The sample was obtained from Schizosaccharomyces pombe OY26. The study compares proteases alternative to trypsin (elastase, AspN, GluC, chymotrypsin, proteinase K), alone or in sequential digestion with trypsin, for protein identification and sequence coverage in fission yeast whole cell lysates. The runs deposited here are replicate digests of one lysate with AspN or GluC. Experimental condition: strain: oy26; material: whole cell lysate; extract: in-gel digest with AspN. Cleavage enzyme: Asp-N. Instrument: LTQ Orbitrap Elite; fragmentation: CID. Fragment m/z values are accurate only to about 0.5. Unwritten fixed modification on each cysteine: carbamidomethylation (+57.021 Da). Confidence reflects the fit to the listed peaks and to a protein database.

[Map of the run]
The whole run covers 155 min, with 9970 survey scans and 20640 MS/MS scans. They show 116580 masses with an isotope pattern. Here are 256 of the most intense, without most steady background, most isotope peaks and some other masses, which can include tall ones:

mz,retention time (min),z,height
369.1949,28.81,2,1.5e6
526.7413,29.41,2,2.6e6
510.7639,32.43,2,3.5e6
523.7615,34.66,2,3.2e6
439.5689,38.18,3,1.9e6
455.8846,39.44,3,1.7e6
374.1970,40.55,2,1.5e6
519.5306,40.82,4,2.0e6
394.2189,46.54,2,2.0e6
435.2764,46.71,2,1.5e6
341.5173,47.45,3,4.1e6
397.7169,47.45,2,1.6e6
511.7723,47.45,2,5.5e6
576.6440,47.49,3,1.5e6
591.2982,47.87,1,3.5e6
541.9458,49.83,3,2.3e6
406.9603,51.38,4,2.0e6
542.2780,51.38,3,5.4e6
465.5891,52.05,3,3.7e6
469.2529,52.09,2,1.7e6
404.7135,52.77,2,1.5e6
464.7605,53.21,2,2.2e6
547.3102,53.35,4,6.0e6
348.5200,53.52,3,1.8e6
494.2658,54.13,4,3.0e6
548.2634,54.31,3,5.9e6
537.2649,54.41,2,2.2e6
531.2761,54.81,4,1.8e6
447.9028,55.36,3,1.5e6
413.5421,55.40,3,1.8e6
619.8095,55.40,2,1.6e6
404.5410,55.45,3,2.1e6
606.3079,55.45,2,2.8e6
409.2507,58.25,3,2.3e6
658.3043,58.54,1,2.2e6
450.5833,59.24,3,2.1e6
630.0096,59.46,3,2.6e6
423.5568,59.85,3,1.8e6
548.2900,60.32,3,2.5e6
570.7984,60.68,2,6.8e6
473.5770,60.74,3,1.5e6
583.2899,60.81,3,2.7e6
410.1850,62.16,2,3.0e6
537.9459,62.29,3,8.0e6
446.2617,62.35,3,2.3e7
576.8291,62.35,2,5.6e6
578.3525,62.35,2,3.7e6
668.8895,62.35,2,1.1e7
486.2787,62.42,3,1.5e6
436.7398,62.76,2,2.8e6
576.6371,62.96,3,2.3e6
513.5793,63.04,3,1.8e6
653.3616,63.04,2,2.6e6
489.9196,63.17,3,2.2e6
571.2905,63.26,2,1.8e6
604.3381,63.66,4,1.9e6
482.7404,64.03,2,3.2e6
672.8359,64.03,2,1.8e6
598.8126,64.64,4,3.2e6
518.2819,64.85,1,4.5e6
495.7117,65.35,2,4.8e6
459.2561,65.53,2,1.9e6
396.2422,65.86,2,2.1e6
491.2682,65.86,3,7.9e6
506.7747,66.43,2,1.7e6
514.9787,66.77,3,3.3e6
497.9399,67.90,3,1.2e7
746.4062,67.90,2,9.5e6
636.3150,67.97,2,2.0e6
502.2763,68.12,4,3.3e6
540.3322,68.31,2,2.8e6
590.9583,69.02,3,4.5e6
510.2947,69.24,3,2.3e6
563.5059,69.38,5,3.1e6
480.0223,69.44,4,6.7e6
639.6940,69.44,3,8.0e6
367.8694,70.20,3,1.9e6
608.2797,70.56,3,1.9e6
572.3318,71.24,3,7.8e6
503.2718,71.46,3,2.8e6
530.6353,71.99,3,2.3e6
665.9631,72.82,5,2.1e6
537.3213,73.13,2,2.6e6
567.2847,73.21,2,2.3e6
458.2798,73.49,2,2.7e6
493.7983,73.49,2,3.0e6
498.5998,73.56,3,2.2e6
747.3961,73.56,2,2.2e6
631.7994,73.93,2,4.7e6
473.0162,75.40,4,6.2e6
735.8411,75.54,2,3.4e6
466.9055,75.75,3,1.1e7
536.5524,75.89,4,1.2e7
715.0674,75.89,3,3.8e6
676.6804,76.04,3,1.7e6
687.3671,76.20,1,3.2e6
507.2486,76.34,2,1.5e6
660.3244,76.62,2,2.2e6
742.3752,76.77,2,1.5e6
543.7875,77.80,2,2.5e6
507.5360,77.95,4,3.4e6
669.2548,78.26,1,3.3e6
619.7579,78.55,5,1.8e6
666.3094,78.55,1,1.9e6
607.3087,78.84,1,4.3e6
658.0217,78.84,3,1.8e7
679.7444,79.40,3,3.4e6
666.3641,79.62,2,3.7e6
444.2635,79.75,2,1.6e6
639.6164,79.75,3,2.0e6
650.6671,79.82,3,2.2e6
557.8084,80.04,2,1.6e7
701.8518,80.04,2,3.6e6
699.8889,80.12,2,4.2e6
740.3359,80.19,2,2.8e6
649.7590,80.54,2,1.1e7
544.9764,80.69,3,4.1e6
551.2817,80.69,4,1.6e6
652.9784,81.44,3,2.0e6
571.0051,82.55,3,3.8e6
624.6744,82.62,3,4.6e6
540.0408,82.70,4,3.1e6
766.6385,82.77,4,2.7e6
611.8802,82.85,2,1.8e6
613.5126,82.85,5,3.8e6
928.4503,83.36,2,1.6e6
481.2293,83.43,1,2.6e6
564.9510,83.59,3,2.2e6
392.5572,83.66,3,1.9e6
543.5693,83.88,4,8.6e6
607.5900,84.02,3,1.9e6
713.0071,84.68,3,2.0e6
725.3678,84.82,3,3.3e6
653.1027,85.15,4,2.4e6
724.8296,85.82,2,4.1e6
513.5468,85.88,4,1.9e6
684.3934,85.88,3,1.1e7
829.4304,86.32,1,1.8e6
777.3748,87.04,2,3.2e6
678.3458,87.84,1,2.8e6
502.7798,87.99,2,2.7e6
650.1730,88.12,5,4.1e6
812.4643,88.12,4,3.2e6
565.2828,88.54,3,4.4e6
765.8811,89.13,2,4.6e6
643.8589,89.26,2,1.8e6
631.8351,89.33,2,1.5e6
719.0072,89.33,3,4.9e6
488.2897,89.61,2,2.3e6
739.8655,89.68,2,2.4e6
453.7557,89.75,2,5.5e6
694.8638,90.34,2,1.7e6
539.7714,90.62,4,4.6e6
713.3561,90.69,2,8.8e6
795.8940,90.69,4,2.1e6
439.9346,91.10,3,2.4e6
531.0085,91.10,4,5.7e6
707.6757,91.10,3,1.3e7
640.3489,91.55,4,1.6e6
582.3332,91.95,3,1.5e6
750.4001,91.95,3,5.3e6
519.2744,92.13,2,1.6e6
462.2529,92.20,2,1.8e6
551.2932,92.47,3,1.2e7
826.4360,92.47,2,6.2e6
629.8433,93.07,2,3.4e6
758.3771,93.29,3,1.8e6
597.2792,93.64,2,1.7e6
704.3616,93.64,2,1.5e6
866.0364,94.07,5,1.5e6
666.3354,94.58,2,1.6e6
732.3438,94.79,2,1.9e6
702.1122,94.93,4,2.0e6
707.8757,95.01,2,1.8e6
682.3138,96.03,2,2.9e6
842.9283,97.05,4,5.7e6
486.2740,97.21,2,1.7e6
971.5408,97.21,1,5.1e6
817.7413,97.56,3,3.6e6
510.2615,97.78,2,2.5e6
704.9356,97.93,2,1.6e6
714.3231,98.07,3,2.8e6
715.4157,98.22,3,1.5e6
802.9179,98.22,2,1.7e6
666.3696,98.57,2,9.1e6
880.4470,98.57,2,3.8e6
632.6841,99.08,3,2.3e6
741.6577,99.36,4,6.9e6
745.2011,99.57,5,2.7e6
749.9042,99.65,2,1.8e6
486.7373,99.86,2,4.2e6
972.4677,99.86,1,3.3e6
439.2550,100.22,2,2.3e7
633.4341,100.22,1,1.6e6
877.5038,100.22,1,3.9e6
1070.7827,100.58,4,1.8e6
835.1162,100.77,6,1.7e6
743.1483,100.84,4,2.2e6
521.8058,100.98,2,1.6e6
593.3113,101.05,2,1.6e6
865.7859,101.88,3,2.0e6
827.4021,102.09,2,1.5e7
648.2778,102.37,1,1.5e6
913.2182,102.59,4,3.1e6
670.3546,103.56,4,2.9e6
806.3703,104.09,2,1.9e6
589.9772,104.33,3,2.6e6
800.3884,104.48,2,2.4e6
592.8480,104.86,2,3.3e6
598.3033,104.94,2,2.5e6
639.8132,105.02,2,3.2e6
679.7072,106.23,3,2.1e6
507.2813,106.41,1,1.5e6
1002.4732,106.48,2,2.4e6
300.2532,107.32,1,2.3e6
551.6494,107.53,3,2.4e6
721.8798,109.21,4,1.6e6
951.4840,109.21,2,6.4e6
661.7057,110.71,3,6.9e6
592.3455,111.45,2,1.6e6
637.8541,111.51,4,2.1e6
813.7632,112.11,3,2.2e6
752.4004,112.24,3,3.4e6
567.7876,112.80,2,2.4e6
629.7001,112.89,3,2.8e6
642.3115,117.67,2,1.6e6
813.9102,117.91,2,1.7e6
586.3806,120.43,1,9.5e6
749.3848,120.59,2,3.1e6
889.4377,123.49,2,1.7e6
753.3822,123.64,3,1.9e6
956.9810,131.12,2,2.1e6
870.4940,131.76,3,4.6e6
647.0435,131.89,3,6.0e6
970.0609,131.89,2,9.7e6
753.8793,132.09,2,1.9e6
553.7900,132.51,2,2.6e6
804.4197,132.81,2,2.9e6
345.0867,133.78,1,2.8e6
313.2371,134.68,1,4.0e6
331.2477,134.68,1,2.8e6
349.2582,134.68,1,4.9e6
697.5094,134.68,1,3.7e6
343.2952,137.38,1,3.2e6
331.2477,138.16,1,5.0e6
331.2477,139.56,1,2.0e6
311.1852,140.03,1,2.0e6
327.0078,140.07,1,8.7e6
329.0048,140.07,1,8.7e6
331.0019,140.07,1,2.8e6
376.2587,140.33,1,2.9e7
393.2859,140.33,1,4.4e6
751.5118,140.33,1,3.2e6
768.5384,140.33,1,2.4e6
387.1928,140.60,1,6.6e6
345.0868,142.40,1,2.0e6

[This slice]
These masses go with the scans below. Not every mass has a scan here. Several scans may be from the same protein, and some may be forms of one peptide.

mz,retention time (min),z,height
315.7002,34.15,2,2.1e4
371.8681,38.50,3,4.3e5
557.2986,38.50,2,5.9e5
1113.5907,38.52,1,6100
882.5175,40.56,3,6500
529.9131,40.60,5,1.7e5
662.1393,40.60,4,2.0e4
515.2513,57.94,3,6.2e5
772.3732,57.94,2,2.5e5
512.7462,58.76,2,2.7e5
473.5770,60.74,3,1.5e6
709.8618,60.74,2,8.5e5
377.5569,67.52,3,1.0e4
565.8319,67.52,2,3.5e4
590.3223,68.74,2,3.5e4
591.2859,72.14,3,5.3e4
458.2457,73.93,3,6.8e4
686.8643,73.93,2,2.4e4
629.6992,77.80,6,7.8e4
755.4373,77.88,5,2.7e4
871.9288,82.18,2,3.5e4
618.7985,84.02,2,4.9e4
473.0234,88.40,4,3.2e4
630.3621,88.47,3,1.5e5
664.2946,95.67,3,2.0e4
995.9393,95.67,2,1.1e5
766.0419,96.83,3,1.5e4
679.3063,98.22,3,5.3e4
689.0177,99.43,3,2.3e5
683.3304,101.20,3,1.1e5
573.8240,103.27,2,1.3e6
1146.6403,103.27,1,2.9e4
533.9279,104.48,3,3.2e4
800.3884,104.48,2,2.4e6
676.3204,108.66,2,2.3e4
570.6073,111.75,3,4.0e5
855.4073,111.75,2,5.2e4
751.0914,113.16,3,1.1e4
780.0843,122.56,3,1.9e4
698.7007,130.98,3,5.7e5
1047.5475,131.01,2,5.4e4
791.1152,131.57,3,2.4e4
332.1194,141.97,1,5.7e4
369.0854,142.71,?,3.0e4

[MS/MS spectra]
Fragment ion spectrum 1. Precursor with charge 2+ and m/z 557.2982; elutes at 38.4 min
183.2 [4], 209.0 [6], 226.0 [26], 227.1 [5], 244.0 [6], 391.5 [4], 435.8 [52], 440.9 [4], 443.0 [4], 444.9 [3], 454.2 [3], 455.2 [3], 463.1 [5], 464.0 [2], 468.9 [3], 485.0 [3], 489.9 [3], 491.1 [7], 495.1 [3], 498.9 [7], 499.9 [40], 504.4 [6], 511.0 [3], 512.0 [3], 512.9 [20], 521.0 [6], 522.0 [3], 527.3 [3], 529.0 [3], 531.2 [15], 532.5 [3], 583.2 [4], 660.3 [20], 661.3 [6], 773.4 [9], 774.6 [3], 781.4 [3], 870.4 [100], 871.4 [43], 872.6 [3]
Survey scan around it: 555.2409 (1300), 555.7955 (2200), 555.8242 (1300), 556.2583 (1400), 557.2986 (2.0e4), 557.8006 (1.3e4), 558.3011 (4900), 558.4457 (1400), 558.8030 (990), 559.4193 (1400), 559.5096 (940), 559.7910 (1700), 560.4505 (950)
Putative peptide: DKPIEGREVA 99%
From: Elongation factor 1-gamma (tef3, P40921)
Marked peaks: 226.0 = b2-H2O+, 244.0 = b2+, 435.8 = y8++, 454.2 = b4+, 499.9 = y9++, 512.9 = b9++, 531.2 = y5+, 583.2 = b5+, 660.3 = y6+, 661.3 = y6+ isotope, 773.4 = y7+, 870.4 = y8+, 871.4 = y8+ isotope

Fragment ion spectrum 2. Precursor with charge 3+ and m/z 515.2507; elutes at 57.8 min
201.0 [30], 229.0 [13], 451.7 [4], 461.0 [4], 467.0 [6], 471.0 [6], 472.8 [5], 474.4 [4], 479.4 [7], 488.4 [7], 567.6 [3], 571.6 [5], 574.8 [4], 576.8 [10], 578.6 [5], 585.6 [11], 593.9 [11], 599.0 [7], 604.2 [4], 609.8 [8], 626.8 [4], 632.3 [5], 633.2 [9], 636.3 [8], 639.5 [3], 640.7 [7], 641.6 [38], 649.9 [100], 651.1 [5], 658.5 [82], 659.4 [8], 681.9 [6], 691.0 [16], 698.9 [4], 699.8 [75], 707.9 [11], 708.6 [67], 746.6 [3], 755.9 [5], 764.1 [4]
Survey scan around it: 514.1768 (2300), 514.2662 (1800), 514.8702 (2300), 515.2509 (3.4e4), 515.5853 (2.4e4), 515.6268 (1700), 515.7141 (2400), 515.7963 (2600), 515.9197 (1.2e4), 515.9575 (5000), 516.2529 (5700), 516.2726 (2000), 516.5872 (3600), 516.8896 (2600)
Putative peptide: DIEEYKRVYSNQ 95%
From: Elongation factor 1-gamma (tef3, P40921)
Marked peaks: 201.0 = a2+, 229.0 = b2+, 593.9 = y9++, 633.2 = b10-H2O++, 649.9 = b5+, 651.1 = b5+ isotope, 658.5 = y10++, 699.8 = b11++

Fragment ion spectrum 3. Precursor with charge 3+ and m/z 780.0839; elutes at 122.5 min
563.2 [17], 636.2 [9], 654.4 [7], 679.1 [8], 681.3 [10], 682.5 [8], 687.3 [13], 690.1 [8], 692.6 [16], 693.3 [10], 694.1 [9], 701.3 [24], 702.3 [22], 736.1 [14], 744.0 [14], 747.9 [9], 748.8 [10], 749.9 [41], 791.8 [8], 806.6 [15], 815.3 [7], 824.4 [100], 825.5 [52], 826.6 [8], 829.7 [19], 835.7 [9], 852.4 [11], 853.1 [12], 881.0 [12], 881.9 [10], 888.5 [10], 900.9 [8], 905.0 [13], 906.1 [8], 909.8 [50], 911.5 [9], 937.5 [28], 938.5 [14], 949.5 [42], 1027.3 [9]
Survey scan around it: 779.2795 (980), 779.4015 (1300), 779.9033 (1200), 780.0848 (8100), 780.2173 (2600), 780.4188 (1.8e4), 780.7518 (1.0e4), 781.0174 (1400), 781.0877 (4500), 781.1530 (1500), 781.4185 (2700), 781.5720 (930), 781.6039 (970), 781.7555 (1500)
Putative peptide: DLKQPVFMTNNLIGGFFQRL 90%
From: Elongation factor 1-gamma (tef3, P40921)
Marked peaks: 563.2 = y4+, 681.3 = b6+, 701.3 = b12++, 815.3 = b15++, 824.4 = y7+, 825.5 = y7+ isotope, 829.7 = y14++, 888.5 = b16++, 937.5 = y8+, 938.5 = y8+ isotope

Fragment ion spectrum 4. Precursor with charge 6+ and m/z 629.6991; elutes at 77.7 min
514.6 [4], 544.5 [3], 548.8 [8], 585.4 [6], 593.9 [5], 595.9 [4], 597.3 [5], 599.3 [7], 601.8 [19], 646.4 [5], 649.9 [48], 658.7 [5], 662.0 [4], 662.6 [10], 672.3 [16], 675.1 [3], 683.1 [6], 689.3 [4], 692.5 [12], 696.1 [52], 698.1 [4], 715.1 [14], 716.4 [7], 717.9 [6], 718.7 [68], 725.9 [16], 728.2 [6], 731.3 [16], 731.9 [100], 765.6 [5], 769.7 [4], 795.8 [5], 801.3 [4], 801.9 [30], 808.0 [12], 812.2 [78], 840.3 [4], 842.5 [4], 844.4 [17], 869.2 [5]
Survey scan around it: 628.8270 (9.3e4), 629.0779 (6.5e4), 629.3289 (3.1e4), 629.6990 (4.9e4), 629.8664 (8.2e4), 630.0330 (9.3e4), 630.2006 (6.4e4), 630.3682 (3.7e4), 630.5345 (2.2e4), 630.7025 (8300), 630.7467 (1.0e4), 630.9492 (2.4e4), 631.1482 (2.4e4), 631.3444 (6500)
Putative peptide: DAITEPLKFIDQPLPIIKAENKEAAPAKKAEKKK 60%
From: Elongation factor 1-gamma (tef3, P40921), if the peptide is right
Marked peaks: 649.9 = y12++, 731.3 = y6+, 801.9 = y22+++, 844.4 = y23+++

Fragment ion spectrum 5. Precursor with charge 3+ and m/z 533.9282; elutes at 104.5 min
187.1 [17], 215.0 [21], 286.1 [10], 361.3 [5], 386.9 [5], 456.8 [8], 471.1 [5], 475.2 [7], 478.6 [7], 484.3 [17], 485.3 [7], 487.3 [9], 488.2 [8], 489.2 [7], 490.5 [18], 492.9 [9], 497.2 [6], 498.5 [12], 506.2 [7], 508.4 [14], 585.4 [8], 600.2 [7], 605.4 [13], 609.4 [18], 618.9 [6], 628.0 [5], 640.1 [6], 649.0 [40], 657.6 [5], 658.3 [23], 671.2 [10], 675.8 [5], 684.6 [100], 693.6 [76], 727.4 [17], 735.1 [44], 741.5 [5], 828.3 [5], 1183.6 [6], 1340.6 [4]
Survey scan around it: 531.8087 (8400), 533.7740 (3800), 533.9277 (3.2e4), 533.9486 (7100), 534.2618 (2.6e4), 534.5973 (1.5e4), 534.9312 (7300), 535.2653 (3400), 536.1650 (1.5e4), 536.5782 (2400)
Putative peptide: DVAPDWGSYTFTKL 99%
From: Elongation factor 1-gamma (tef3, P40921)
Marked peaks: 187.1 = a2+, 215.0 = b2+, 286.1 = b3+, 361.3 = y3+, 386.9 = y6++, 487.3 = b9-H2O++, 490.5 = y4-H2O+, 498.5 = b5+, 508.4 = y4+, 609.4 = y5+, 649.0 = y11-H2O++, 658.3 = y11++, 671.2 = b12++, 684.6 = b6+ or y12-H2O++, 693.6 = y12++, 735.1 = b13++, 741.5 = b7+, 828.3 = b8+, 1340.6 = b12+

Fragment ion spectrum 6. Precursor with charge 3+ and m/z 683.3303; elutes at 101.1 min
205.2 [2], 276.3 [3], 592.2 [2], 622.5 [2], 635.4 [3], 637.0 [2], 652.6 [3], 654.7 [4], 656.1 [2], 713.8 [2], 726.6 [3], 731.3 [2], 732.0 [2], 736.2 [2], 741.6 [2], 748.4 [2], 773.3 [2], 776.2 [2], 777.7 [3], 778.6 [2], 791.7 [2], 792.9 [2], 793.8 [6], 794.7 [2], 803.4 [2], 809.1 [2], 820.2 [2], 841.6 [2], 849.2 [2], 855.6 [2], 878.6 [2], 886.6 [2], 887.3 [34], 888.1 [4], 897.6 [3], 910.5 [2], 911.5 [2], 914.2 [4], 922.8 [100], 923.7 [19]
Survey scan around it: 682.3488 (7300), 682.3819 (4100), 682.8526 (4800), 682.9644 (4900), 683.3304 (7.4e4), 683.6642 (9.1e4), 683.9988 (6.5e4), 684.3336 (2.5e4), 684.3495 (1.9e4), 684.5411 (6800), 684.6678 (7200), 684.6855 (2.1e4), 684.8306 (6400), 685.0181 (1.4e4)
Putative peptide: DINKPEDKAFIEDAWAW 90%
From: Elongation factor 1-gamma (tef3, P40921)
Marked peaks: 205.2 = y1+, 276.3 = y2+, 887.3 = b15++, 922.8 = b16++

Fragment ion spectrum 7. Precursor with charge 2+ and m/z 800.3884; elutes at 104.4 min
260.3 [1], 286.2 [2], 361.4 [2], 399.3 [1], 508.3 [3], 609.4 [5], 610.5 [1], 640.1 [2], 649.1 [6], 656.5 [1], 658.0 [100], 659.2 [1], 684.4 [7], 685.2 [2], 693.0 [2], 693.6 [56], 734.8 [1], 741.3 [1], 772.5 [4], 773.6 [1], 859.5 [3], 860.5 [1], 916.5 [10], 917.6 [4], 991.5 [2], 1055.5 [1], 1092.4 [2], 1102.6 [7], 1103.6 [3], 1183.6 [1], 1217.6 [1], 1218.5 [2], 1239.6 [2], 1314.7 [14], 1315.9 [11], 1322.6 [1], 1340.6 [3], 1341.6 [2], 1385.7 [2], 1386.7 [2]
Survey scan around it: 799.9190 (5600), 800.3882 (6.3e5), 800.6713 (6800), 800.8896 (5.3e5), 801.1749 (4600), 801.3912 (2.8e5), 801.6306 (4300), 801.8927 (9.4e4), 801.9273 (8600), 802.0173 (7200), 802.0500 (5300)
The same neutral mass as scan 5, at another charge and at about the same time. Recurring here: that scan's b3+, b7+, b12+, y4+, y5+, y11++ and y12++.
Putative peptide: DVAPDWGSYTFTKL 99%
From: Elongation factor 1-gamma (tef3, P40921)
Marked peaks: 286.2 = b3+, 508.3 = y4+, 609.4 = y5+, 610.5 = y5+ isotope, 649.1 = y11-H2O++, 658.0 = y11++, 684.4 = b6+, 685.2 = b6+ isotope, 693.6 = y12++, 741.3 = b7+, 772.5 = y6+, 773.6 = y6+ isotope, 859.5 = y7+, 860.5 = y7+ isotope, 916.5 = y8+, 917.6 = y8+ isotope, 991.5 = b9+, 1092.4 = b10+, 1102.6 = y9+, 1103.6 = y9+ isotope, 1239.6 = b11+, 1314.7 = y11+, 1315.9 = y11+ isotope, 1322.6 = b12-H2O+, 1340.6 = b12+, 1341.6 = b12+ isotope, 1385.7 = y12+, 1386.7 = y12+ isotope

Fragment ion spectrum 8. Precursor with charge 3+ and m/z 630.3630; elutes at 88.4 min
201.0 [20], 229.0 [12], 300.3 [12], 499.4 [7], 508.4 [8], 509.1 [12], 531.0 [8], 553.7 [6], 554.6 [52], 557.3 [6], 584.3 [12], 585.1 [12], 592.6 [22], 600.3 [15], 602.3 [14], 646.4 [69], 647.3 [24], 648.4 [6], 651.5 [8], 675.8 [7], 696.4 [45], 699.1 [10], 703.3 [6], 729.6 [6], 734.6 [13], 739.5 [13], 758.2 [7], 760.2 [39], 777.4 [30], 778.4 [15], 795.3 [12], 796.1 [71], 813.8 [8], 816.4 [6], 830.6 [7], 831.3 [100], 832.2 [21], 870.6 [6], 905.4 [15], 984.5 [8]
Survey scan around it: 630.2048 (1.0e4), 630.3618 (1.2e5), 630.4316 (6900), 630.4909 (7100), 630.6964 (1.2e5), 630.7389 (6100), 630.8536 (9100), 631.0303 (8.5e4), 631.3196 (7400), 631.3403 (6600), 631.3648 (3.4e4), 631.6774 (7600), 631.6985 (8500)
Putative peptide: DLAAKFPLQKMPVFVGK 90%
From: Elongation factor 1-gamma (tef3, P40921)
Marked peaks: 201.0 = a2+, 229.0 = b2+, 300.3 = b3+, 499.4 = b5+, 531.0 = y14+++, 554.6 = y15+++, 646.4 = y6+ or b6+, 696.4 = y12++, 760.2 = y13++, 777.4 = y7+, 778.4 = y7+ isotope, 795.3 = y14++, 831.3 = y15++, 905.4 = y8+, 984.5 = b9+

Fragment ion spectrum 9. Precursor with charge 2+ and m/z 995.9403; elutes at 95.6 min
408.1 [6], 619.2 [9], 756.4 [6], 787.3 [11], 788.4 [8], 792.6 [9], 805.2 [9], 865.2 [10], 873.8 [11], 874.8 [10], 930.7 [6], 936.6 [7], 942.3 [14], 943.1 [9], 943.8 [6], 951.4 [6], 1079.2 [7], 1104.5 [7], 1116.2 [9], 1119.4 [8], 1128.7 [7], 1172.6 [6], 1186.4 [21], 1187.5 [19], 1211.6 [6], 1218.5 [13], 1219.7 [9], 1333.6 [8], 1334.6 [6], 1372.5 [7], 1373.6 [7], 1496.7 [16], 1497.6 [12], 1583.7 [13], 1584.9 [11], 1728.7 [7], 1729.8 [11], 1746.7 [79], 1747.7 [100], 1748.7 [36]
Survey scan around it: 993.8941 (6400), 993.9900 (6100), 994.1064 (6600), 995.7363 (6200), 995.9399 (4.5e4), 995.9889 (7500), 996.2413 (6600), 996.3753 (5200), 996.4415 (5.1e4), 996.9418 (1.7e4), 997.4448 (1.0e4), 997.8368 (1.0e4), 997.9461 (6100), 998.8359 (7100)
Putative peptide: DPENYSVWKVDYSYPE 99%
From: Elongation factor 1-gamma (tef3, P40921)
Marked peaks: 408.1 = y3+, 619.2 = b5+, 787.3 = b7-H2O+, 792.6 = b13++, 805.2 = b7+, 873.8 = b14++, 1119.4 = b9+, 1186.4 = y9+, 1187.5 = y9+ isotope, 1218.5 = b10+, 1219.7 = b10+ isotope, 1333.6 = b11+, 1334.6 = b11+ isotope, 1372.5 = y11+, 1496.7 = b12+, 1497.6 = b12+ isotope, 1583.7 = b13+, 1728.7 = b14-H2O+, 1729.8 = b14-NH3+, 1746.7 = b14+, 1747.7 = b14+ isotope

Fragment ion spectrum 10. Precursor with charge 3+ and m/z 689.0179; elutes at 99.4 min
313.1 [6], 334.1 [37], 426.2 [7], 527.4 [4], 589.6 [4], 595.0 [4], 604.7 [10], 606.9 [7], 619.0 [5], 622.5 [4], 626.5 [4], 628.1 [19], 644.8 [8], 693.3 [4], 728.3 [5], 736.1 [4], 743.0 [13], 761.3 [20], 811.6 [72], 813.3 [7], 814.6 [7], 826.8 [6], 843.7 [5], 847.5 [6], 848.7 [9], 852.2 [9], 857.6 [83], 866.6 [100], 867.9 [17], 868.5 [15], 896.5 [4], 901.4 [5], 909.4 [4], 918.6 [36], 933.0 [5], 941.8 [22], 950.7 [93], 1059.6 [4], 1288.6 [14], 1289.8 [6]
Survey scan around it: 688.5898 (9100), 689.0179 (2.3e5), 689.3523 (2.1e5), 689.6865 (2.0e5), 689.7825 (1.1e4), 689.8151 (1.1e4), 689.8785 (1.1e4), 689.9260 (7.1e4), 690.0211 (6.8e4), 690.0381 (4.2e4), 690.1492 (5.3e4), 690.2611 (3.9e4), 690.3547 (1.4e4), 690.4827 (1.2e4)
Putative peptide: DNTITGAFVIKGHDYVPAF 90%
From: Elongation factor 1-gamma (tef3, P40921)
Marked peaks: 313.1 = b3-H2O+, 334.1 = y3+, 426.2 = b4-H2O+, 604.7 = b17-H2O+++ or b17-NH3+++, 628.1 = b18-H2O+++, 693.3 = y6-H2O+, 761.3 = y14++, 811.6 = y15++, 857.6 = b16-H2O++, 866.6 = b16++, 901.4 = b9-H2O+, 918.6 = y17++, 941.8 = b18-H2O++ or b18-NH3++, 950.7 = b18++

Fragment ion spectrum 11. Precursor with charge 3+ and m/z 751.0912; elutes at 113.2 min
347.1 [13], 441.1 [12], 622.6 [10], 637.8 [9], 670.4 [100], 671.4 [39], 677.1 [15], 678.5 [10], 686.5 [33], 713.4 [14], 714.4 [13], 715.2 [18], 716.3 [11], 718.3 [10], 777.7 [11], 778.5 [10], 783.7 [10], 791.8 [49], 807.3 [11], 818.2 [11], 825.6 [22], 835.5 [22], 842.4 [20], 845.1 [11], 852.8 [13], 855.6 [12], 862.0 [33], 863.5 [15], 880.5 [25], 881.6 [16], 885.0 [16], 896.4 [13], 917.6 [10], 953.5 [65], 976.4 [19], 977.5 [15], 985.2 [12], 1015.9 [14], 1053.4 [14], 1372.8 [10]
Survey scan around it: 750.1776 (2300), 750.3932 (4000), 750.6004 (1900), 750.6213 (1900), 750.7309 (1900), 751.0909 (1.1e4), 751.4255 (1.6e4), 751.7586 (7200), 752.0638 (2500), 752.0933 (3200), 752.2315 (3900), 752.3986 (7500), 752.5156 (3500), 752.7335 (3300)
Putative peptide: DAITEPLKFIDQPLPIIKAE 90%
From: Elongation factor 1-gamma (tef3, P40921)
Marked peaks: 347.1 = y3+, 441.1 = y8++, 622.6 = b11++, 670.4 = y6+, 671.4 = y6+ isotope, 686.5 = b12++, 791.8 = b14++, 863.5 = y8-NH3+, 880.5 = y8+, 881.6 = y8+ isotope, 896.4 = b16++, 953.5 = b17++, 976.4 = y17++

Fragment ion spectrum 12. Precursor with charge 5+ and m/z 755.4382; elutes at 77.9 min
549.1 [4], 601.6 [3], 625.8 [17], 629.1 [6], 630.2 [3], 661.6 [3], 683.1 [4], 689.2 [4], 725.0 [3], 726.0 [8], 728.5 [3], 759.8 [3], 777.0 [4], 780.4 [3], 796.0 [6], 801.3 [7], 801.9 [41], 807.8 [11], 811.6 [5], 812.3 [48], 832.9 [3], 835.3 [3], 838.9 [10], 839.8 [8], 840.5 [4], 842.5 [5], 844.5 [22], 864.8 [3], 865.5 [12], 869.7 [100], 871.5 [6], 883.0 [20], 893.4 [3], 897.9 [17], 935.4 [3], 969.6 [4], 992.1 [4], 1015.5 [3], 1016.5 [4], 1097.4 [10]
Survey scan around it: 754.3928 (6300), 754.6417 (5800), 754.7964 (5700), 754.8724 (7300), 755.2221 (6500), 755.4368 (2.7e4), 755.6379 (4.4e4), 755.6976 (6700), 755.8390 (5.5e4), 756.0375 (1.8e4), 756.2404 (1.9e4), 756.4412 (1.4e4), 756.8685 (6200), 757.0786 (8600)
Putative peptide: DAITEPLKFIDQPLPIIKAENKEAAPAKKAEKKK 90%
From: Elongation factor 1-gamma (tef3, P40921)
Marked peaks: 801.9 = y22+++, 844.5 = y23+++, 883.0 = y24+++, 1015.5 = b9+

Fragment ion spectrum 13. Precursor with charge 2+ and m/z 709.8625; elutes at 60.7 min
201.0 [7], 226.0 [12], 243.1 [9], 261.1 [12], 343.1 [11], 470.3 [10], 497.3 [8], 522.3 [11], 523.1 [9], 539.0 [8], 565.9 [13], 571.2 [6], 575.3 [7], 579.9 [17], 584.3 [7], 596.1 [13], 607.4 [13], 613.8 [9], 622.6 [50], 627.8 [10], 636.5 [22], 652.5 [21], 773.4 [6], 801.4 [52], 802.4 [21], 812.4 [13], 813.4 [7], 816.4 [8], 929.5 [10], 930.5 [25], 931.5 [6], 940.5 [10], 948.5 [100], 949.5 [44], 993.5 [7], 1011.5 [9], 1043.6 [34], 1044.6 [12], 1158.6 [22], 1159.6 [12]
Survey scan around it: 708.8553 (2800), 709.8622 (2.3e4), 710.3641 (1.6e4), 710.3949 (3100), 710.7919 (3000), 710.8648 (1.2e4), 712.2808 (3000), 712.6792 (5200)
Putative peptide: DINKPEDKAFIE 99%
From: Elongation factor 1-gamma (tef3, P40921)
Marked peaks: 201.0 = a2+, 243.1 = y2-H2O+, 261.1 = y2+, 343.1 = b3+, 497.3 = b9-H2O++, 539.0 = y9++, 579.9 = b10++, 596.1 = y10++, 607.4 = y5+, 636.5 = b11++, 652.5 = y11++, 812.4 = b7+, 813.4 = b7+ isotope, 930.5 = y8-H2O+, 940.5 = b8+, 948.5 = y8+, 949.5 = y8+ isotope, 993.5 = b9-H2O+, 1011.5 = b9+, 1158.6 = b10+, 1159.6 = b10+ isotope

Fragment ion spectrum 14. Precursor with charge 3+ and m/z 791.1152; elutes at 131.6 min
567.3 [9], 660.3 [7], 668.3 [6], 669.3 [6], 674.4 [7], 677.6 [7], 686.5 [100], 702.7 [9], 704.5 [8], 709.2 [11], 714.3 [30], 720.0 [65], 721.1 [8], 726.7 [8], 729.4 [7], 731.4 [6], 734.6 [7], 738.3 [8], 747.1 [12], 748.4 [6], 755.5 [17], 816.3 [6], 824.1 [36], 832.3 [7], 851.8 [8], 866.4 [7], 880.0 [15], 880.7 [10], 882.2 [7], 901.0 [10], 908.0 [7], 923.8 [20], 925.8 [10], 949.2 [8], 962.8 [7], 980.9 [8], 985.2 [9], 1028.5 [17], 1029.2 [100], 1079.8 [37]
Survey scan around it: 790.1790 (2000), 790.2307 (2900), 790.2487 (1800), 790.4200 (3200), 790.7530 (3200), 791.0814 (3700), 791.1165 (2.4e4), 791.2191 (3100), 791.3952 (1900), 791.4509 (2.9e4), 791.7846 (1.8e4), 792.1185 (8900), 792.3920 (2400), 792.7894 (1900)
Putative peptide: none found

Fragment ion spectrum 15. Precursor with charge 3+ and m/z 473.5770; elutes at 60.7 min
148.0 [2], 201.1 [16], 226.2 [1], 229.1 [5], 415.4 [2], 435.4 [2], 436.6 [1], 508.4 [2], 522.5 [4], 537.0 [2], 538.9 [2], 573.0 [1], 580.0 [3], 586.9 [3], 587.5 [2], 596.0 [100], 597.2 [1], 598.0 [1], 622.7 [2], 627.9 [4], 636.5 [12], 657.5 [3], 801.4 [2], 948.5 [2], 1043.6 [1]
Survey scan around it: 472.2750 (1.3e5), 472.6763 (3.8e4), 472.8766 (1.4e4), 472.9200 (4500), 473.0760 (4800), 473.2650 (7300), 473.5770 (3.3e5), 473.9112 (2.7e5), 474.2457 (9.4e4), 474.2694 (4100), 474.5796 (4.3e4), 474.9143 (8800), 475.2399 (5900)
The same neutral mass as scan 13, in a different charge state and at about the same time. Shared peaks include scan 13's b10++, b11++, y8+ and y10++.
Putative peptide: DINKPEDKAFIE 90%
From: Elongation factor 1-gamma (tef3, P40921)
Marked peaks: 148.0 = y1+, 201.1 = a2+, 229.1 = b2+, 435.4 = y11+++, 580.0 = b10++, 586.9 = y10-H2O++, 596.0 = y10++, 636.5 = b11++, 948.5 = y8+

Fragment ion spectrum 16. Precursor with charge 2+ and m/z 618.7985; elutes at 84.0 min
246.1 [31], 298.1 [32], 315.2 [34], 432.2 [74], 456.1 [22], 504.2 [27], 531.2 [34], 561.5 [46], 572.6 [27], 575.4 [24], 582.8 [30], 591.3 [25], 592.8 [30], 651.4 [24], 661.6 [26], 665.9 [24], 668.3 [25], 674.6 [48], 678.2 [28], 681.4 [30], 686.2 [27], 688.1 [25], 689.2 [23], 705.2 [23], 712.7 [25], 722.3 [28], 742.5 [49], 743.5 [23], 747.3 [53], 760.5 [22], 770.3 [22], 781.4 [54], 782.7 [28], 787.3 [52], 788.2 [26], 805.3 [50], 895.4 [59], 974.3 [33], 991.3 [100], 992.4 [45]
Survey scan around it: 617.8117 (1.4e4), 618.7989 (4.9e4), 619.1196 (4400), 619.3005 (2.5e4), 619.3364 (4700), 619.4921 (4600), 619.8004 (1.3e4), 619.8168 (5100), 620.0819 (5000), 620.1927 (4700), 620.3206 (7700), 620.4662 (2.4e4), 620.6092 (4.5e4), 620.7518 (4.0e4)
Putative peptide: DPENYSVWKV 99%
From: Elongation factor 1-gamma (tef3, P40921)
Marked peaks: 246.1 = y2+, 432.2 = y3+, 456.1 = b4+, 531.2 = y4+, 561.5 = y9++, 678.2 = a6+, 781.4 = y6+, 787.3 = b7-H2O+, 805.3 = b7+, 895.4 = y7+, 974.3 = b8-NH3+, 991.3 = b8+, 992.4 = b8+ isotope

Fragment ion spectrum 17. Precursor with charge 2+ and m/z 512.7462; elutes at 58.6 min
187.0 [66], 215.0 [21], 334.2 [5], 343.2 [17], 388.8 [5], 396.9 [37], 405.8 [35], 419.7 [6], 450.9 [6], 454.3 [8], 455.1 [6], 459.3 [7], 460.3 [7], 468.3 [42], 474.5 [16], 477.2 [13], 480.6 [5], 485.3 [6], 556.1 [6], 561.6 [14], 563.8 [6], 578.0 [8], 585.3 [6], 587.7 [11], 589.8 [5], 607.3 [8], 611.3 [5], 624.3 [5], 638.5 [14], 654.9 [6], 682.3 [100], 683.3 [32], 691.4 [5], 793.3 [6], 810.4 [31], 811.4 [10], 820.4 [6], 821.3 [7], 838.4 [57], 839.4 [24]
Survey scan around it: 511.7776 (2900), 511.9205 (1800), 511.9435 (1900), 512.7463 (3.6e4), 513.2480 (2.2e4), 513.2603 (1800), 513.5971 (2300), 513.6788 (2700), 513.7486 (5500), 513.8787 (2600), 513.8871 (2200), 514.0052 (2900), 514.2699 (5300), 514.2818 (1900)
Putative peptide: DVQPHNFPA 99%
From: Elongation factor 1-gamma (tef3, P40921)
Marked peaks: 187.0 = y2+ or a2+, 215.0 = b2+, 334.2 = y3+, 343.2 = b3+, 405.8 = y7++, 468.3 = b8++, 585.3 = y5+, 682.3 = y6+, 683.3 = y6+ isotope, 691.4 = b6+, 793.3 = y7-NH3+, 810.4 = y7+, 811.4 = y7+ isotope, 820.4 = b7-H2O+, 821.3 = b7-NH3+, 838.4 = b7+, 839.4 = b7+ isotope

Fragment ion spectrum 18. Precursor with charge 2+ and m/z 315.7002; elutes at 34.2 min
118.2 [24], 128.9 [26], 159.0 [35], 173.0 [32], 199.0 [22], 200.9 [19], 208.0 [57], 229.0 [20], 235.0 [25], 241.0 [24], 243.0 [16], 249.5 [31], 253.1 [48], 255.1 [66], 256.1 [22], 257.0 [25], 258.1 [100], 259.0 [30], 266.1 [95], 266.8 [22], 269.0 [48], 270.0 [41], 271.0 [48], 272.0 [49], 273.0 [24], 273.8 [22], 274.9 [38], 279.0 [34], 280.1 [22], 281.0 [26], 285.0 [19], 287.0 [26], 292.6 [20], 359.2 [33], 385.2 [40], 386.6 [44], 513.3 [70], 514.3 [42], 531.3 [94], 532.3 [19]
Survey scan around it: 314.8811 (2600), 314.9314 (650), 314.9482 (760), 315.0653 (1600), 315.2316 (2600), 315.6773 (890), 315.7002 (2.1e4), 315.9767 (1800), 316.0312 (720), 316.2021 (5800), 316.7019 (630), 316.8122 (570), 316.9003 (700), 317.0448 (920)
Putative peptide: unidentified

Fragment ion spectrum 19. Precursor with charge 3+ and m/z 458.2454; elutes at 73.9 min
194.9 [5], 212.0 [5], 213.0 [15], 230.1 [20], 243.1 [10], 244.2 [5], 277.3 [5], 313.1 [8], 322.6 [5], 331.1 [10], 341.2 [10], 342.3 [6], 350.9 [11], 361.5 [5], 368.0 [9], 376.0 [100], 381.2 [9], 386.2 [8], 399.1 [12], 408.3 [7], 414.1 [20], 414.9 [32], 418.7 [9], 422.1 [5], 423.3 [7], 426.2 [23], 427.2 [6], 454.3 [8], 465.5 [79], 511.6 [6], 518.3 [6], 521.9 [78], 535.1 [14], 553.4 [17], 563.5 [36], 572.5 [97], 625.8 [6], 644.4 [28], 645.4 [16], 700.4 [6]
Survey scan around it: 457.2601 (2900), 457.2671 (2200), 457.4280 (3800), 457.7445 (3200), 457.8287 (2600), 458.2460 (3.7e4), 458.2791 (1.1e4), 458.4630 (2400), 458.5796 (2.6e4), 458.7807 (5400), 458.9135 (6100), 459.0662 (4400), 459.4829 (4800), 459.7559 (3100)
Compared with scan 10, this peptide measures about 692.32 Da lighter. Shifted by that mass, divided by the ion's charge: scan 10's y14++ to 414.9 (y8++ here), y15++ to 465.5 (y9++ here), y17++ to 572.5 (y11++ here).
Putative peptide: DNTITGAFVIKGH 99%
From: Elongation factor 1-gamma (tef3, P40921)
Marked peaks: 213.0 = y2+ or b2-NH3+, 230.1 = b2+, 313.1 = b3-H2O+, 331.1 = b3+, 341.2 = y3+, 350.9 = y6++, 386.2 = y7++, 414.9 = y8++, 426.2 = b4-H2O+, 454.3 = y4+, 465.5 = y9++, 521.9 = y10++, 553.4 = y5+, 563.5 = y11-H2O++, 572.5 = y11++, 700.4 = y6+

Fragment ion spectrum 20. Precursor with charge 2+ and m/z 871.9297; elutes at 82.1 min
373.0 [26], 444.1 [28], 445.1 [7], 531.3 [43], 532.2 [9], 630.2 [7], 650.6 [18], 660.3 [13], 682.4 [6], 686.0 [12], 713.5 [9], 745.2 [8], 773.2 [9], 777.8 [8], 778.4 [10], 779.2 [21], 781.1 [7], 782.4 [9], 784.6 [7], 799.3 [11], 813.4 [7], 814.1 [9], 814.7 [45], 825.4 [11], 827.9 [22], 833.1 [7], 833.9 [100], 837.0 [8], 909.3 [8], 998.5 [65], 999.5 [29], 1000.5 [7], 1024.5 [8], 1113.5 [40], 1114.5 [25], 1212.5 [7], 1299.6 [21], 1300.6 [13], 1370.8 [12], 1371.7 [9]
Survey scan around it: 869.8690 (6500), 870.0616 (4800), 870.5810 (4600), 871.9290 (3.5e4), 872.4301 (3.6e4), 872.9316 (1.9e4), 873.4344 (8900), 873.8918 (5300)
Relative to scan 1, this peptide measures about 629.26 Da heavier. The peaks in common include that scan's y5+, y6+ and y7+. Moved by the same mass, divided by the ion's charge: scan 1's b5+ to 1212.5 (b10+ here), y9++ to 814.7 (y14++ here).
Putative peptide: DAWAWDKPIEGREVA 99%
From: Elongation factor 1-gamma (tef3, P40921)
Marked peaks: 373.0 = b3+, 444.1 = b4+, 445.1 = b4+ isotope, 531.3 = y5+, 532.2 = y5+ isotope, 630.2 = b5+, 650.6 = y11++, 660.3 = y6+, 686.0 = y12++, 713.5 = b12++, 745.2 = b6+, 773.2 = y7+, 777.8 = b13++, 779.2 = y13++, 814.7 = y14++, 998.5 = y9+, 999.5 = y9+ isotope, 1113.5 = y10+, 1114.5 = y10+ isotope, 1212.5 = b10+, 1299.6 = y11+, 1300.6 = y11+ isotope, 1370.8 = y12+, 1371.7 = y12+ isotope

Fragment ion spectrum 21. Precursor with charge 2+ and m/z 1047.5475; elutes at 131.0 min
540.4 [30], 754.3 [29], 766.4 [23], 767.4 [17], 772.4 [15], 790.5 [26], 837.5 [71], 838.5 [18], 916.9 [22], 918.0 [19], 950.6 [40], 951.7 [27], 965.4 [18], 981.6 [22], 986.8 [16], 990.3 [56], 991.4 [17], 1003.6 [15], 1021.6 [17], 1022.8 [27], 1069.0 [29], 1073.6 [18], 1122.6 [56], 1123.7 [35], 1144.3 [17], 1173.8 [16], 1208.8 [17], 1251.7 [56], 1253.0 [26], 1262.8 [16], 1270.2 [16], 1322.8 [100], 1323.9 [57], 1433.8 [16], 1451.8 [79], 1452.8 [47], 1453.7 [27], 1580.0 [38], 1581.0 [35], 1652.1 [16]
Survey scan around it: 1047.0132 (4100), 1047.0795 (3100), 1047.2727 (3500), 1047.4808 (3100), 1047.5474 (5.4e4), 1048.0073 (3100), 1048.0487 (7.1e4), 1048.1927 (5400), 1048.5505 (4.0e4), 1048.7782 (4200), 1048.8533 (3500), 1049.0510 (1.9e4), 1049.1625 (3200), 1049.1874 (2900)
Putative peptide: DEQAAKEAETAIALIFARF 99%
From: Elongation factor 1-gamma (tef3, P40921)
Marked peaks: 540.4 = y4+, 754.3 = b7-H2O+, 766.4 = y6+, 772.4 = b7+, 790.5 = y14++, 837.5 = y7+, 838.5 = y7+ isotope, 950.6 = y8+, 951.7 = y8+ isotope, 990.3 = y18++, 1003.6 = y9-H2O+, 1021.6 = y9+, 1073.6 = b10+, 1122.6 = y10+, 1123.7 = y10+ isotope, 1251.7 = y11+, 1322.8 = y12+, 1323.9 = y12+ isotope, 1433.8 = y13-H2O+, 1451.8 = y13+, 1452.8 = y13+ isotope, 1580.0 = y14+, 1581.0 = y14+ isotope

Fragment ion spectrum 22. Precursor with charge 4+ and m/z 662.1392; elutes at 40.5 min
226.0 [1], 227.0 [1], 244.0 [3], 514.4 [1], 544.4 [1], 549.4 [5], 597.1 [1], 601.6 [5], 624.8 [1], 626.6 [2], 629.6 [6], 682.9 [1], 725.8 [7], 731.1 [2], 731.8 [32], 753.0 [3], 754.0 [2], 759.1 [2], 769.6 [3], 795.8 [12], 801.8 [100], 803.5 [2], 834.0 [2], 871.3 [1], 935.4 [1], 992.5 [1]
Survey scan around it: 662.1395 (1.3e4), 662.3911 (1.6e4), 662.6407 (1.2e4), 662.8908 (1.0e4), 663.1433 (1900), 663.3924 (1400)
Putative peptide: DQPLPIIKAENKEAAPAKKAEKKK 90%
From: Elongation factor 1-gamma (tef3, P40921)
Marked peaks: 244.0 = b2+, 731.8 = y20+++ or y6+, 795.8 = y22-H2O+++ or y22-NH3+++, 801.8 = y22+++

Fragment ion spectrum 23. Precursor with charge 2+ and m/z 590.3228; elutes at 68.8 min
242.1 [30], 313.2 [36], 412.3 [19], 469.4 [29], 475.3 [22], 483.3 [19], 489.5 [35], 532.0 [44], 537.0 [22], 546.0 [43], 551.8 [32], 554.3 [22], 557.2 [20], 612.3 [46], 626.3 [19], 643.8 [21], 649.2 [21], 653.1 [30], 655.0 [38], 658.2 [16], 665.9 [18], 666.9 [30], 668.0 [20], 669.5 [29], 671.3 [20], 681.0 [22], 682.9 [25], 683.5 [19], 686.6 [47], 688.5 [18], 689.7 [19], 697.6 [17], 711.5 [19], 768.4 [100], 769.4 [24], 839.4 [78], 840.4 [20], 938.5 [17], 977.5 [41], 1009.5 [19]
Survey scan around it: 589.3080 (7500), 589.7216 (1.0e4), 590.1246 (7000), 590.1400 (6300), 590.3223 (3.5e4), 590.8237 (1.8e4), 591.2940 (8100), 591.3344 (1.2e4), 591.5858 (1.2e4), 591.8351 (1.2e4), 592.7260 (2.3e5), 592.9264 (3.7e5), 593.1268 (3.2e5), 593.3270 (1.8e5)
Putative peptide: VAAVAGVEVEHV 99%
From: Elongation factor 1-gamma (tef3, P40921)
Marked peaks: 242.1 = b3+, 313.2 = a4+, 412.3 = b5+, 469.4 = b6+, 483.3 = y4+, 532.0 = b11++ or y11-H2O++, 612.3 = y5+, 711.5 = y6+, 768.4 = y7+, 769.4 = y7+ isotope, 839.4 = y8+, 840.4 = y8+ isotope, 938.5 = y9+, 1009.5 = y10+

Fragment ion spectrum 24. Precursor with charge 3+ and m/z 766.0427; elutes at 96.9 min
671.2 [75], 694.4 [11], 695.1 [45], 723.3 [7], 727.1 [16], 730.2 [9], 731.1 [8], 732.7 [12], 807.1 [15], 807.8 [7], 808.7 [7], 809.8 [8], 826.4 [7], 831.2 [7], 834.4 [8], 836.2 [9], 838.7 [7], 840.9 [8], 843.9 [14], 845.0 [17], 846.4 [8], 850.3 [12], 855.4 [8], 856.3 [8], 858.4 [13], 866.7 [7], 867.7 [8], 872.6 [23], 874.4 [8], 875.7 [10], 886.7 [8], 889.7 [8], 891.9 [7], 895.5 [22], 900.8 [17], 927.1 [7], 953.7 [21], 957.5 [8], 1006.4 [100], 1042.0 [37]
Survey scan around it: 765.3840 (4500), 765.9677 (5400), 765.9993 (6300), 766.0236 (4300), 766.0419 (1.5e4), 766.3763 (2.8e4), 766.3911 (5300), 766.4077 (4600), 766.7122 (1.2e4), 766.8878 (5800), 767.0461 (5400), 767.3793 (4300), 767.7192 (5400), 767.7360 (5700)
Putative peptide: DVAPDWGSYTFTKLDINKPE 60%
From: Elongation factor 1-gamma (tef3, P40921), if the peptide is right
Marked peaks: 671.2 = y17+++ or b12++, 695.1 = y18+++, 723.3 = b7-H2O+, 807.1 = y14++, 953.7 = b17-H2O++, 957.5 = y16++, 1006.4 = y17++

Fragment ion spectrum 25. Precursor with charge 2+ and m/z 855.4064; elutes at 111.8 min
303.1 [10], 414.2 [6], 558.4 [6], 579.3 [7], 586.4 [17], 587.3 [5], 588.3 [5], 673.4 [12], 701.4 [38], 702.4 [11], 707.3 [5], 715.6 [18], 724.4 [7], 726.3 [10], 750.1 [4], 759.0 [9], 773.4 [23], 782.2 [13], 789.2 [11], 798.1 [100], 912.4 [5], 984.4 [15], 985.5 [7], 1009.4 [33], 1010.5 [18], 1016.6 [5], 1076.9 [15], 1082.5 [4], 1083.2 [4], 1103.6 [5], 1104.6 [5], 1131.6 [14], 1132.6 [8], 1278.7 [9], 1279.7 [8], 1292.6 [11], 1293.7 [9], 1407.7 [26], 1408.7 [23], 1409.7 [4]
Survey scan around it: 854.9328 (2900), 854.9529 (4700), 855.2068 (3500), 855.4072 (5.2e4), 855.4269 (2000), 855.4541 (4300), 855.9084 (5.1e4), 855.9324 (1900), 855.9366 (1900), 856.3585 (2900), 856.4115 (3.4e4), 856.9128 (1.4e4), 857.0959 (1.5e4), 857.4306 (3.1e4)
Putative peptide: DTRSGALPWFFEHF 99%
From: Elongation factor 1-gamma (tef3, P40921)
Marked peaks: 303.1 = y2+, 414.2 = y3-H2O+, 579.3 = y4+, 588.3 = b6+, 673.4 = a7+, 701.4 = b7+, 702.4 = b7+ isotope, 726.3 = y5+, 798.1 = y13++, 912.4 = y6+, 984.4 = b9+, 985.5 = b9+ isotope, 1009.4 = y7+, 1010.5 = y7+ isotope, 1103.6 = a10+, 1104.6 = y8-H2O+, 1131.6 = b10+, 1132.6 = b10+ isotope, 1278.7 = b11+, 1279.7 = b11+ isotope, 1407.7 = b12+, 1408.7 = b12+ isotope

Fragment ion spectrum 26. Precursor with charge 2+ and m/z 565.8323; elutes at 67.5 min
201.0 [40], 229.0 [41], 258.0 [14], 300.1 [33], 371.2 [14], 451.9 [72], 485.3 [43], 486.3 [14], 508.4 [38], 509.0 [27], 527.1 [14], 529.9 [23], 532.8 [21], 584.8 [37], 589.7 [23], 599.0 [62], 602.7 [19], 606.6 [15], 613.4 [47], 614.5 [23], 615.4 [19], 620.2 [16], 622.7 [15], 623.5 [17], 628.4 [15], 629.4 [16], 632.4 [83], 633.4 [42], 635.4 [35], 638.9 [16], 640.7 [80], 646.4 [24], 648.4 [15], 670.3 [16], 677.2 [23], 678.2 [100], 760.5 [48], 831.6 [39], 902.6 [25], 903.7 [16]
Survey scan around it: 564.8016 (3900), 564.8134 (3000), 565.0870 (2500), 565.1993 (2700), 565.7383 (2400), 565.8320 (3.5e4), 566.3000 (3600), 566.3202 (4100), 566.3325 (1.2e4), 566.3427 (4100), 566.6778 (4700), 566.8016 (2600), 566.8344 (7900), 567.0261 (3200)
Compared with scan 8, the neutral mass is about 758.42 Da lighter. The peaks in common include scan 8's b2+ and b3+. Shifted by that mass, divided by the ion's charge: that scan's y15++ to 451.9 (y8++ here).
Putative peptide: DLAAKFPLQK 99%
From: Elongation factor 1-gamma (tef3, P40921) (or a close relative)
Marked peaks: 201.0 = a2+, 229.0 = b2+, 300.1 = b3+, 371.2 = b4+, 451.9 = y8++, 485.3 = y4+, 486.3 = y4+ isotope, 508.4 = y9++, 628.4 = b6-H2O+, 629.4 = b6-NH3+, 632.4 = y5+, 633.4 = y5+ isotope, 646.4 = b6+, 760.5 = y6+, 831.6 = y7+, 902.6 = y8+, 903.7 = y8+ isotope

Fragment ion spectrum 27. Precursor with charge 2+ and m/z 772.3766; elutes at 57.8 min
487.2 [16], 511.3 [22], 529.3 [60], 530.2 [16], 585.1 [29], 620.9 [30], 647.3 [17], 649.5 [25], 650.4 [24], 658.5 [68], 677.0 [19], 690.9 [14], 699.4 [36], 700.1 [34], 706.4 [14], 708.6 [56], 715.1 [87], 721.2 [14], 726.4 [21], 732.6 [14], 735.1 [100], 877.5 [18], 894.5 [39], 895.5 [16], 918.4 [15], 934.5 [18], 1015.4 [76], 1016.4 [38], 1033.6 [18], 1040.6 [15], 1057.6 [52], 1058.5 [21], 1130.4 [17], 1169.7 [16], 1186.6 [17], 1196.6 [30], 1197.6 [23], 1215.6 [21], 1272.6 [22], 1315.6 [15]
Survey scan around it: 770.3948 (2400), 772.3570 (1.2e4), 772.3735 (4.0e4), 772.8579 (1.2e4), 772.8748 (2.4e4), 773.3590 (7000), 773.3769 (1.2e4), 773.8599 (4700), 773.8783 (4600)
Putative peptide: DIEEYKRVYSNQ 99%
From: Elongation factor 1-gamma (tef3, P40921)
Marked peaks: 487.2 = b4+, 511.3 = y4+, 529.3 = y8++, 649.5 = y10-H2O++, 658.5 = y10++, 699.4 = b11++, 715.1 = y11++, 877.5 = y7-NH3+, 894.5 = y7+, 895.5 = y7+ isotope, 934.5 = b7+, 1033.6 = b8+, 1040.6 = y8-NH3+, 1057.6 = y8+, 1058.5 = y8+ isotope, 1186.6 = y9+, 1196.6 = b9+, 1197.6 = b9+ isotope, 1315.6 = y10+

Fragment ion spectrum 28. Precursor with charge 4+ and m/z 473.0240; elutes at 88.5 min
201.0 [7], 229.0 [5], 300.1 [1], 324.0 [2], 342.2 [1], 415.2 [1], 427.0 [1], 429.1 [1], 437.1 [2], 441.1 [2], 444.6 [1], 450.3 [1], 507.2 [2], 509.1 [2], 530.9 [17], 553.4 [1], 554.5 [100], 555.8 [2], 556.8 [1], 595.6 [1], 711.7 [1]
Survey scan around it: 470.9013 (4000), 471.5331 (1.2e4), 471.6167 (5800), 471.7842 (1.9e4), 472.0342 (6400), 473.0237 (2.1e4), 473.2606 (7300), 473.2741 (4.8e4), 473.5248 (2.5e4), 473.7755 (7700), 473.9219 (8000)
The same neutral mass as scan 8, at another charge and at about the same time. Shared peaks include scan 8's b2+, y14+++ and y15+++.
Putative peptide: DLAAKFPLQKMPVFVGK 99%
From: Elongation factor 1-gamma (tef3, P40921)
Marked peaks: 201.0 = a2+, 229.0 = b2+, 507.2 = y13+++, 530.9 = y14+++, 554.5 = y15+++

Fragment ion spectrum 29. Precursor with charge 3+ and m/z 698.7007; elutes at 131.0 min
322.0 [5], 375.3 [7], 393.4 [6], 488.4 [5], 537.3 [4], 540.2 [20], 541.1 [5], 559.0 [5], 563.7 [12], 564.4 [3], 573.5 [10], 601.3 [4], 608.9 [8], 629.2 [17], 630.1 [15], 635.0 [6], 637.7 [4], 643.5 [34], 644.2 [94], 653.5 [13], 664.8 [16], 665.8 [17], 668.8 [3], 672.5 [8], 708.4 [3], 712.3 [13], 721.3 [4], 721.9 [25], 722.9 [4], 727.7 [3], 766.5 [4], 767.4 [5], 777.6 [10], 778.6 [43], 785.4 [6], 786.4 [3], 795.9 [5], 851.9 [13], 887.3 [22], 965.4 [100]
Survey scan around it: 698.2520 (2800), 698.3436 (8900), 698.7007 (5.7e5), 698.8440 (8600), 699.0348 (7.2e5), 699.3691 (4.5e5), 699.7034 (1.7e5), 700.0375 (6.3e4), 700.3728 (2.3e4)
Putative peptide: DEQAAKEAETAIALIFARF 99%
From: Elongation factor 1-gamma (tef3, P40921)
Marked peaks: 375.3 = y3-H2O+, 393.4 = y3+, 537.3 = b10++, 540.2 = y4+, 541.1 = y4+ isotope, 629.2 = b12++, 643.5 = b6+, 653.5 = y5+, 664.8 = b13++, 766.5 = y6+, 851.9 = b16++, 887.3 = b17++, 965.4 = b18++

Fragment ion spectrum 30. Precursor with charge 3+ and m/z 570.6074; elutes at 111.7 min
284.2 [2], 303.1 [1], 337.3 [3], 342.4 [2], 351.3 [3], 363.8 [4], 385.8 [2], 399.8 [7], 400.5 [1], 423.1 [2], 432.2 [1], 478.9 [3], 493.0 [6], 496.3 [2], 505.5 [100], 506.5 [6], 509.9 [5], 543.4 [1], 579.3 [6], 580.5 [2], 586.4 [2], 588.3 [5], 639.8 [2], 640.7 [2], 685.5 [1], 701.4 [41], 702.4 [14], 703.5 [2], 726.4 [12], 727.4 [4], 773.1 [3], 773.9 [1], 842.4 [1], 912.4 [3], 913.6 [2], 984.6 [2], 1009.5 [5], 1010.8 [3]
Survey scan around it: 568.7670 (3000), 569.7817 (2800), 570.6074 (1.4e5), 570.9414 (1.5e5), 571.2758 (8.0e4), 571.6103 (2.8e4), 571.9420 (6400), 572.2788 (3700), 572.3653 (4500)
The same neutral mass as scan 25, at another charge and at about the same time. The peaks in common include that scan's b6+, b7+, b9+, y4+, y5+, y6+ and y7+.
Putative peptide: DTRSGALPWFFEHF 99%
From: Elongation factor 1-gamma (tef3, P40921)
Marked peaks: 342.4 = b7-H2O++, 351.3 = b7++, 363.8 = y5++, 399.8 = b8++, 505.5 = y7++, 579.3 = y4+, 580.5 = y4+ isotope, 588.3 = b6+, 701.4 = b7+, 702.4 = b7+ isotope, 726.4 = y5+, 727.4 = y5+ isotope, 773.1 = b13++, 912.4 = y6+, 984.6 = b9+, 1009.5 = y7+

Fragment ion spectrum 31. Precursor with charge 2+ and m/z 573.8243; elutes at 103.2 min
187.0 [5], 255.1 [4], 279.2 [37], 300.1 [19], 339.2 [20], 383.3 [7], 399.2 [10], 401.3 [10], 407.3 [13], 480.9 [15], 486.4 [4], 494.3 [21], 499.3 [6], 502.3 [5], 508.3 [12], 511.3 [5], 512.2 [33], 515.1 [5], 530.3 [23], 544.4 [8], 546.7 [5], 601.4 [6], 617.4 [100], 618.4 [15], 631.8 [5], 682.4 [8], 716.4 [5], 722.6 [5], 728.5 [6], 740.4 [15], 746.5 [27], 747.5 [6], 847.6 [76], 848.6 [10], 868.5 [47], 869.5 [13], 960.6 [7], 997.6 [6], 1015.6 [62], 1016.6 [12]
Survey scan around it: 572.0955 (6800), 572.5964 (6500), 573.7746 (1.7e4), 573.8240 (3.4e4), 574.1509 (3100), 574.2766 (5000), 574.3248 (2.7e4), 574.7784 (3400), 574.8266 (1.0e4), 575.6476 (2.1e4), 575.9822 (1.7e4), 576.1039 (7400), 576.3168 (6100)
Putative peptide: DAITEPLKFI 99%
From: Elongation factor 1-gamma (tef3, P40921)
Marked peaks: 187.0 = b2+, 279.2 = y2+, 300.1 = b3+, 383.3 = b4-H2O+, 401.3 = b4+, 407.3 = y3+, 480.9 = y8++, 508.3 = b9++, 512.2 = b5-H2O+, 530.3 = b5+, 617.4 = y5+, 618.4 = y5+ isotope, 728.5 = y6-H2O+, 740.4 = b7+, 746.5 = y6+, 747.5 = y6+ isotope, 847.6 = y7+, 848.6 = y7+ isotope, 868.5 = b8+, 869.5 = b8+ isotope, 960.6 = y8+, 997.6 = b9-H2O+, 1015.6 = b9+, 1016.6 = b9+ isotope

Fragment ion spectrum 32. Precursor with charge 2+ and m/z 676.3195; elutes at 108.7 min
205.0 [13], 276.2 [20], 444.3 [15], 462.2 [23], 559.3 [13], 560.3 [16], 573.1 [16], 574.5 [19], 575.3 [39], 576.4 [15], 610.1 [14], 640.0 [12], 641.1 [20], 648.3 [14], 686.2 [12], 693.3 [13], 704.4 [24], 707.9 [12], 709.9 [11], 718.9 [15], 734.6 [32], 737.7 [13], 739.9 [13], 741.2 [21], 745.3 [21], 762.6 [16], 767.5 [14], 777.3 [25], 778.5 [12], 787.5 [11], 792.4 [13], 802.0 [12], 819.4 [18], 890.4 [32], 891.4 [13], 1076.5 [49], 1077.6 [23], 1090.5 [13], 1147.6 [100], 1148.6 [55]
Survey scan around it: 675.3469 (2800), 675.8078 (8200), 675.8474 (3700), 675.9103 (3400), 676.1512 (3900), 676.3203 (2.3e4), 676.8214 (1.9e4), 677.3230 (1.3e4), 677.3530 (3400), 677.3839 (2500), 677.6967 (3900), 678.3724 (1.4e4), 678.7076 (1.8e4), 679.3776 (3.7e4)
Against scan 6, this peptide measures about 696.34 Da lighter. Recurring here: scan 6's y1+ and y2+. Shifted by that mass, divided by the ion's charge: that scan's b16++ to 574.5 (b10++ here).
Putative peptide: DKAFIEDAWAW 99%
From: Elongation factor 1-gamma (tef3, P40921)
Marked peaks: 205.0 = y1+, 276.2 = y2+, 444.3 = b4-H2O+, 462.2 = y3+ or b4+, 574.5 = b10++, 575.3 = b5+, 576.4 = b5+ isotope, 648.3 = y5+, 704.4 = b6+, 777.3 = y6+, 778.5 = y6+ isotope, 819.4 = b7+, 890.4 = y7+, 891.4 = y7+ isotope, 1076.5 = b9+, 1077.6 = b9+ isotope, 1090.5 = y9-H2O+, 1147.6 = b10+, 1148.6 = b10+ isotope

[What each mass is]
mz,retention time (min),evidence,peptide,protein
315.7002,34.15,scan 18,unassigned,-
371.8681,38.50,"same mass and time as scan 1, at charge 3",DKPIEGREVA,tef3
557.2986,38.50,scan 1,DKPIEGREVA,tef3
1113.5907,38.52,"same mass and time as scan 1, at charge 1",DKPIEGREVA,tef3
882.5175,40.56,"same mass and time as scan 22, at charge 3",DQPLPIIKAENKEAAPAKKAEKKK,tef3
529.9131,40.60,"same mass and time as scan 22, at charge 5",DQPLPIIKAENKEAAPAKKAEKKK,tef3
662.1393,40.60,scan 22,DQPLPIIKAENKEAAPAKKAEKKK,tef3
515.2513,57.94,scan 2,DIEEYKRVYSNQ,tef3
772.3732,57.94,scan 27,DIEEYKRVYSNQ,tef3
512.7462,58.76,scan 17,DVQPHNFPA,tef3
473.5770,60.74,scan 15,DINKPEDKAFIE,tef3
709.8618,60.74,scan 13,DINKPEDKAFIE,tef3
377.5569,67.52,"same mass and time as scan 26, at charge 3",DLAAKFPLQK,tef3 (or a close relative)
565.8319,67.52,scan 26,DLAAKFPLQK,tef3 (or a close relative)
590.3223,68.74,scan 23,VAAVAGVEVEHV,tef3
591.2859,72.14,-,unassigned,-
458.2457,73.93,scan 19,DNTITGAFVIKGH,tef3
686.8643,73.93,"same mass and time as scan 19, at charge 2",DNTITGAFVIKGH,tef3
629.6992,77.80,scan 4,DAITEPLKFIDQPLPIIKAENKEAAPAKKAEKKK (uncertain),"tef3, if the peptide is right"
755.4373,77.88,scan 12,DAITEPLKFIDQPLPIIKAENKEAAPAKKAEKKK,tef3
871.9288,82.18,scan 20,DAWAWDKPIEGREVA,tef3
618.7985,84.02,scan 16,DPENYSVWKV,tef3
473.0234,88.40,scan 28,DLAAKFPLQKMPVFVGK,tef3
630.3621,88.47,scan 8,DLAAKFPLQKMPVFVGK,tef3
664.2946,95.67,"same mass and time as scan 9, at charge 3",DPENYSVWKVDYSYPE,tef3
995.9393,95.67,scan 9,DPENYSVWKVDYSYPE,tef3
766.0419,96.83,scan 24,DVAPDWGSYTFTKLDINKPE (uncertain),"tef3, if the peptide is right"
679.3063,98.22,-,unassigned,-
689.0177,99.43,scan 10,DNTITGAFVIKGHDYVPAF,tef3
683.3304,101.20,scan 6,DINKPEDKAFIEDAWAW,tef3
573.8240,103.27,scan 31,DAITEPLKFI,tef3
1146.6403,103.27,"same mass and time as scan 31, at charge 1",DAITEPLKFI,tef3
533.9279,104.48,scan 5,DVAPDWGSYTFTKL,tef3
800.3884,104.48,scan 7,DVAPDWGSYTFTKL,tef3
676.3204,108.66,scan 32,DKAFIEDAWAW,tef3
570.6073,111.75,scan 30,DTRSGALPWFFEHF,tef3
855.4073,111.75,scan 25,DTRSGALPWFFEHF,tef3
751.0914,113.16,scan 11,DAITEPLKFIDQPLPIIKAE,tef3
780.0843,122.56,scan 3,DLKQPVFMTNNLIGGFFQRL,tef3
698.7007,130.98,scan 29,DEQAAKEAETAIALIFARF,tef3
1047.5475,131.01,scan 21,DEQAAKEAETAIALIFARF,tef3
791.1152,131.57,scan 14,unassigned,-
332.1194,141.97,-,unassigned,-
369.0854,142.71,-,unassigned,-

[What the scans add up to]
- Scans 1, 2, 3, 5, 6, 7, 8, 9, 10, 11, 12, 13, 15, 16, 17, 19, 20, 21, 22, 23, 25, 26, 27, 28, 29, 30, 31 and 32: 22 peptides of Elongation factor 1-gamma (tef3, P40921). These scans cover residues 21-58, 122-140, 199-232, 264-325 and 344-403 of its 409 residues. 1 of the peptides could also come from a close relative. Scans 4 and 24 may belong here too.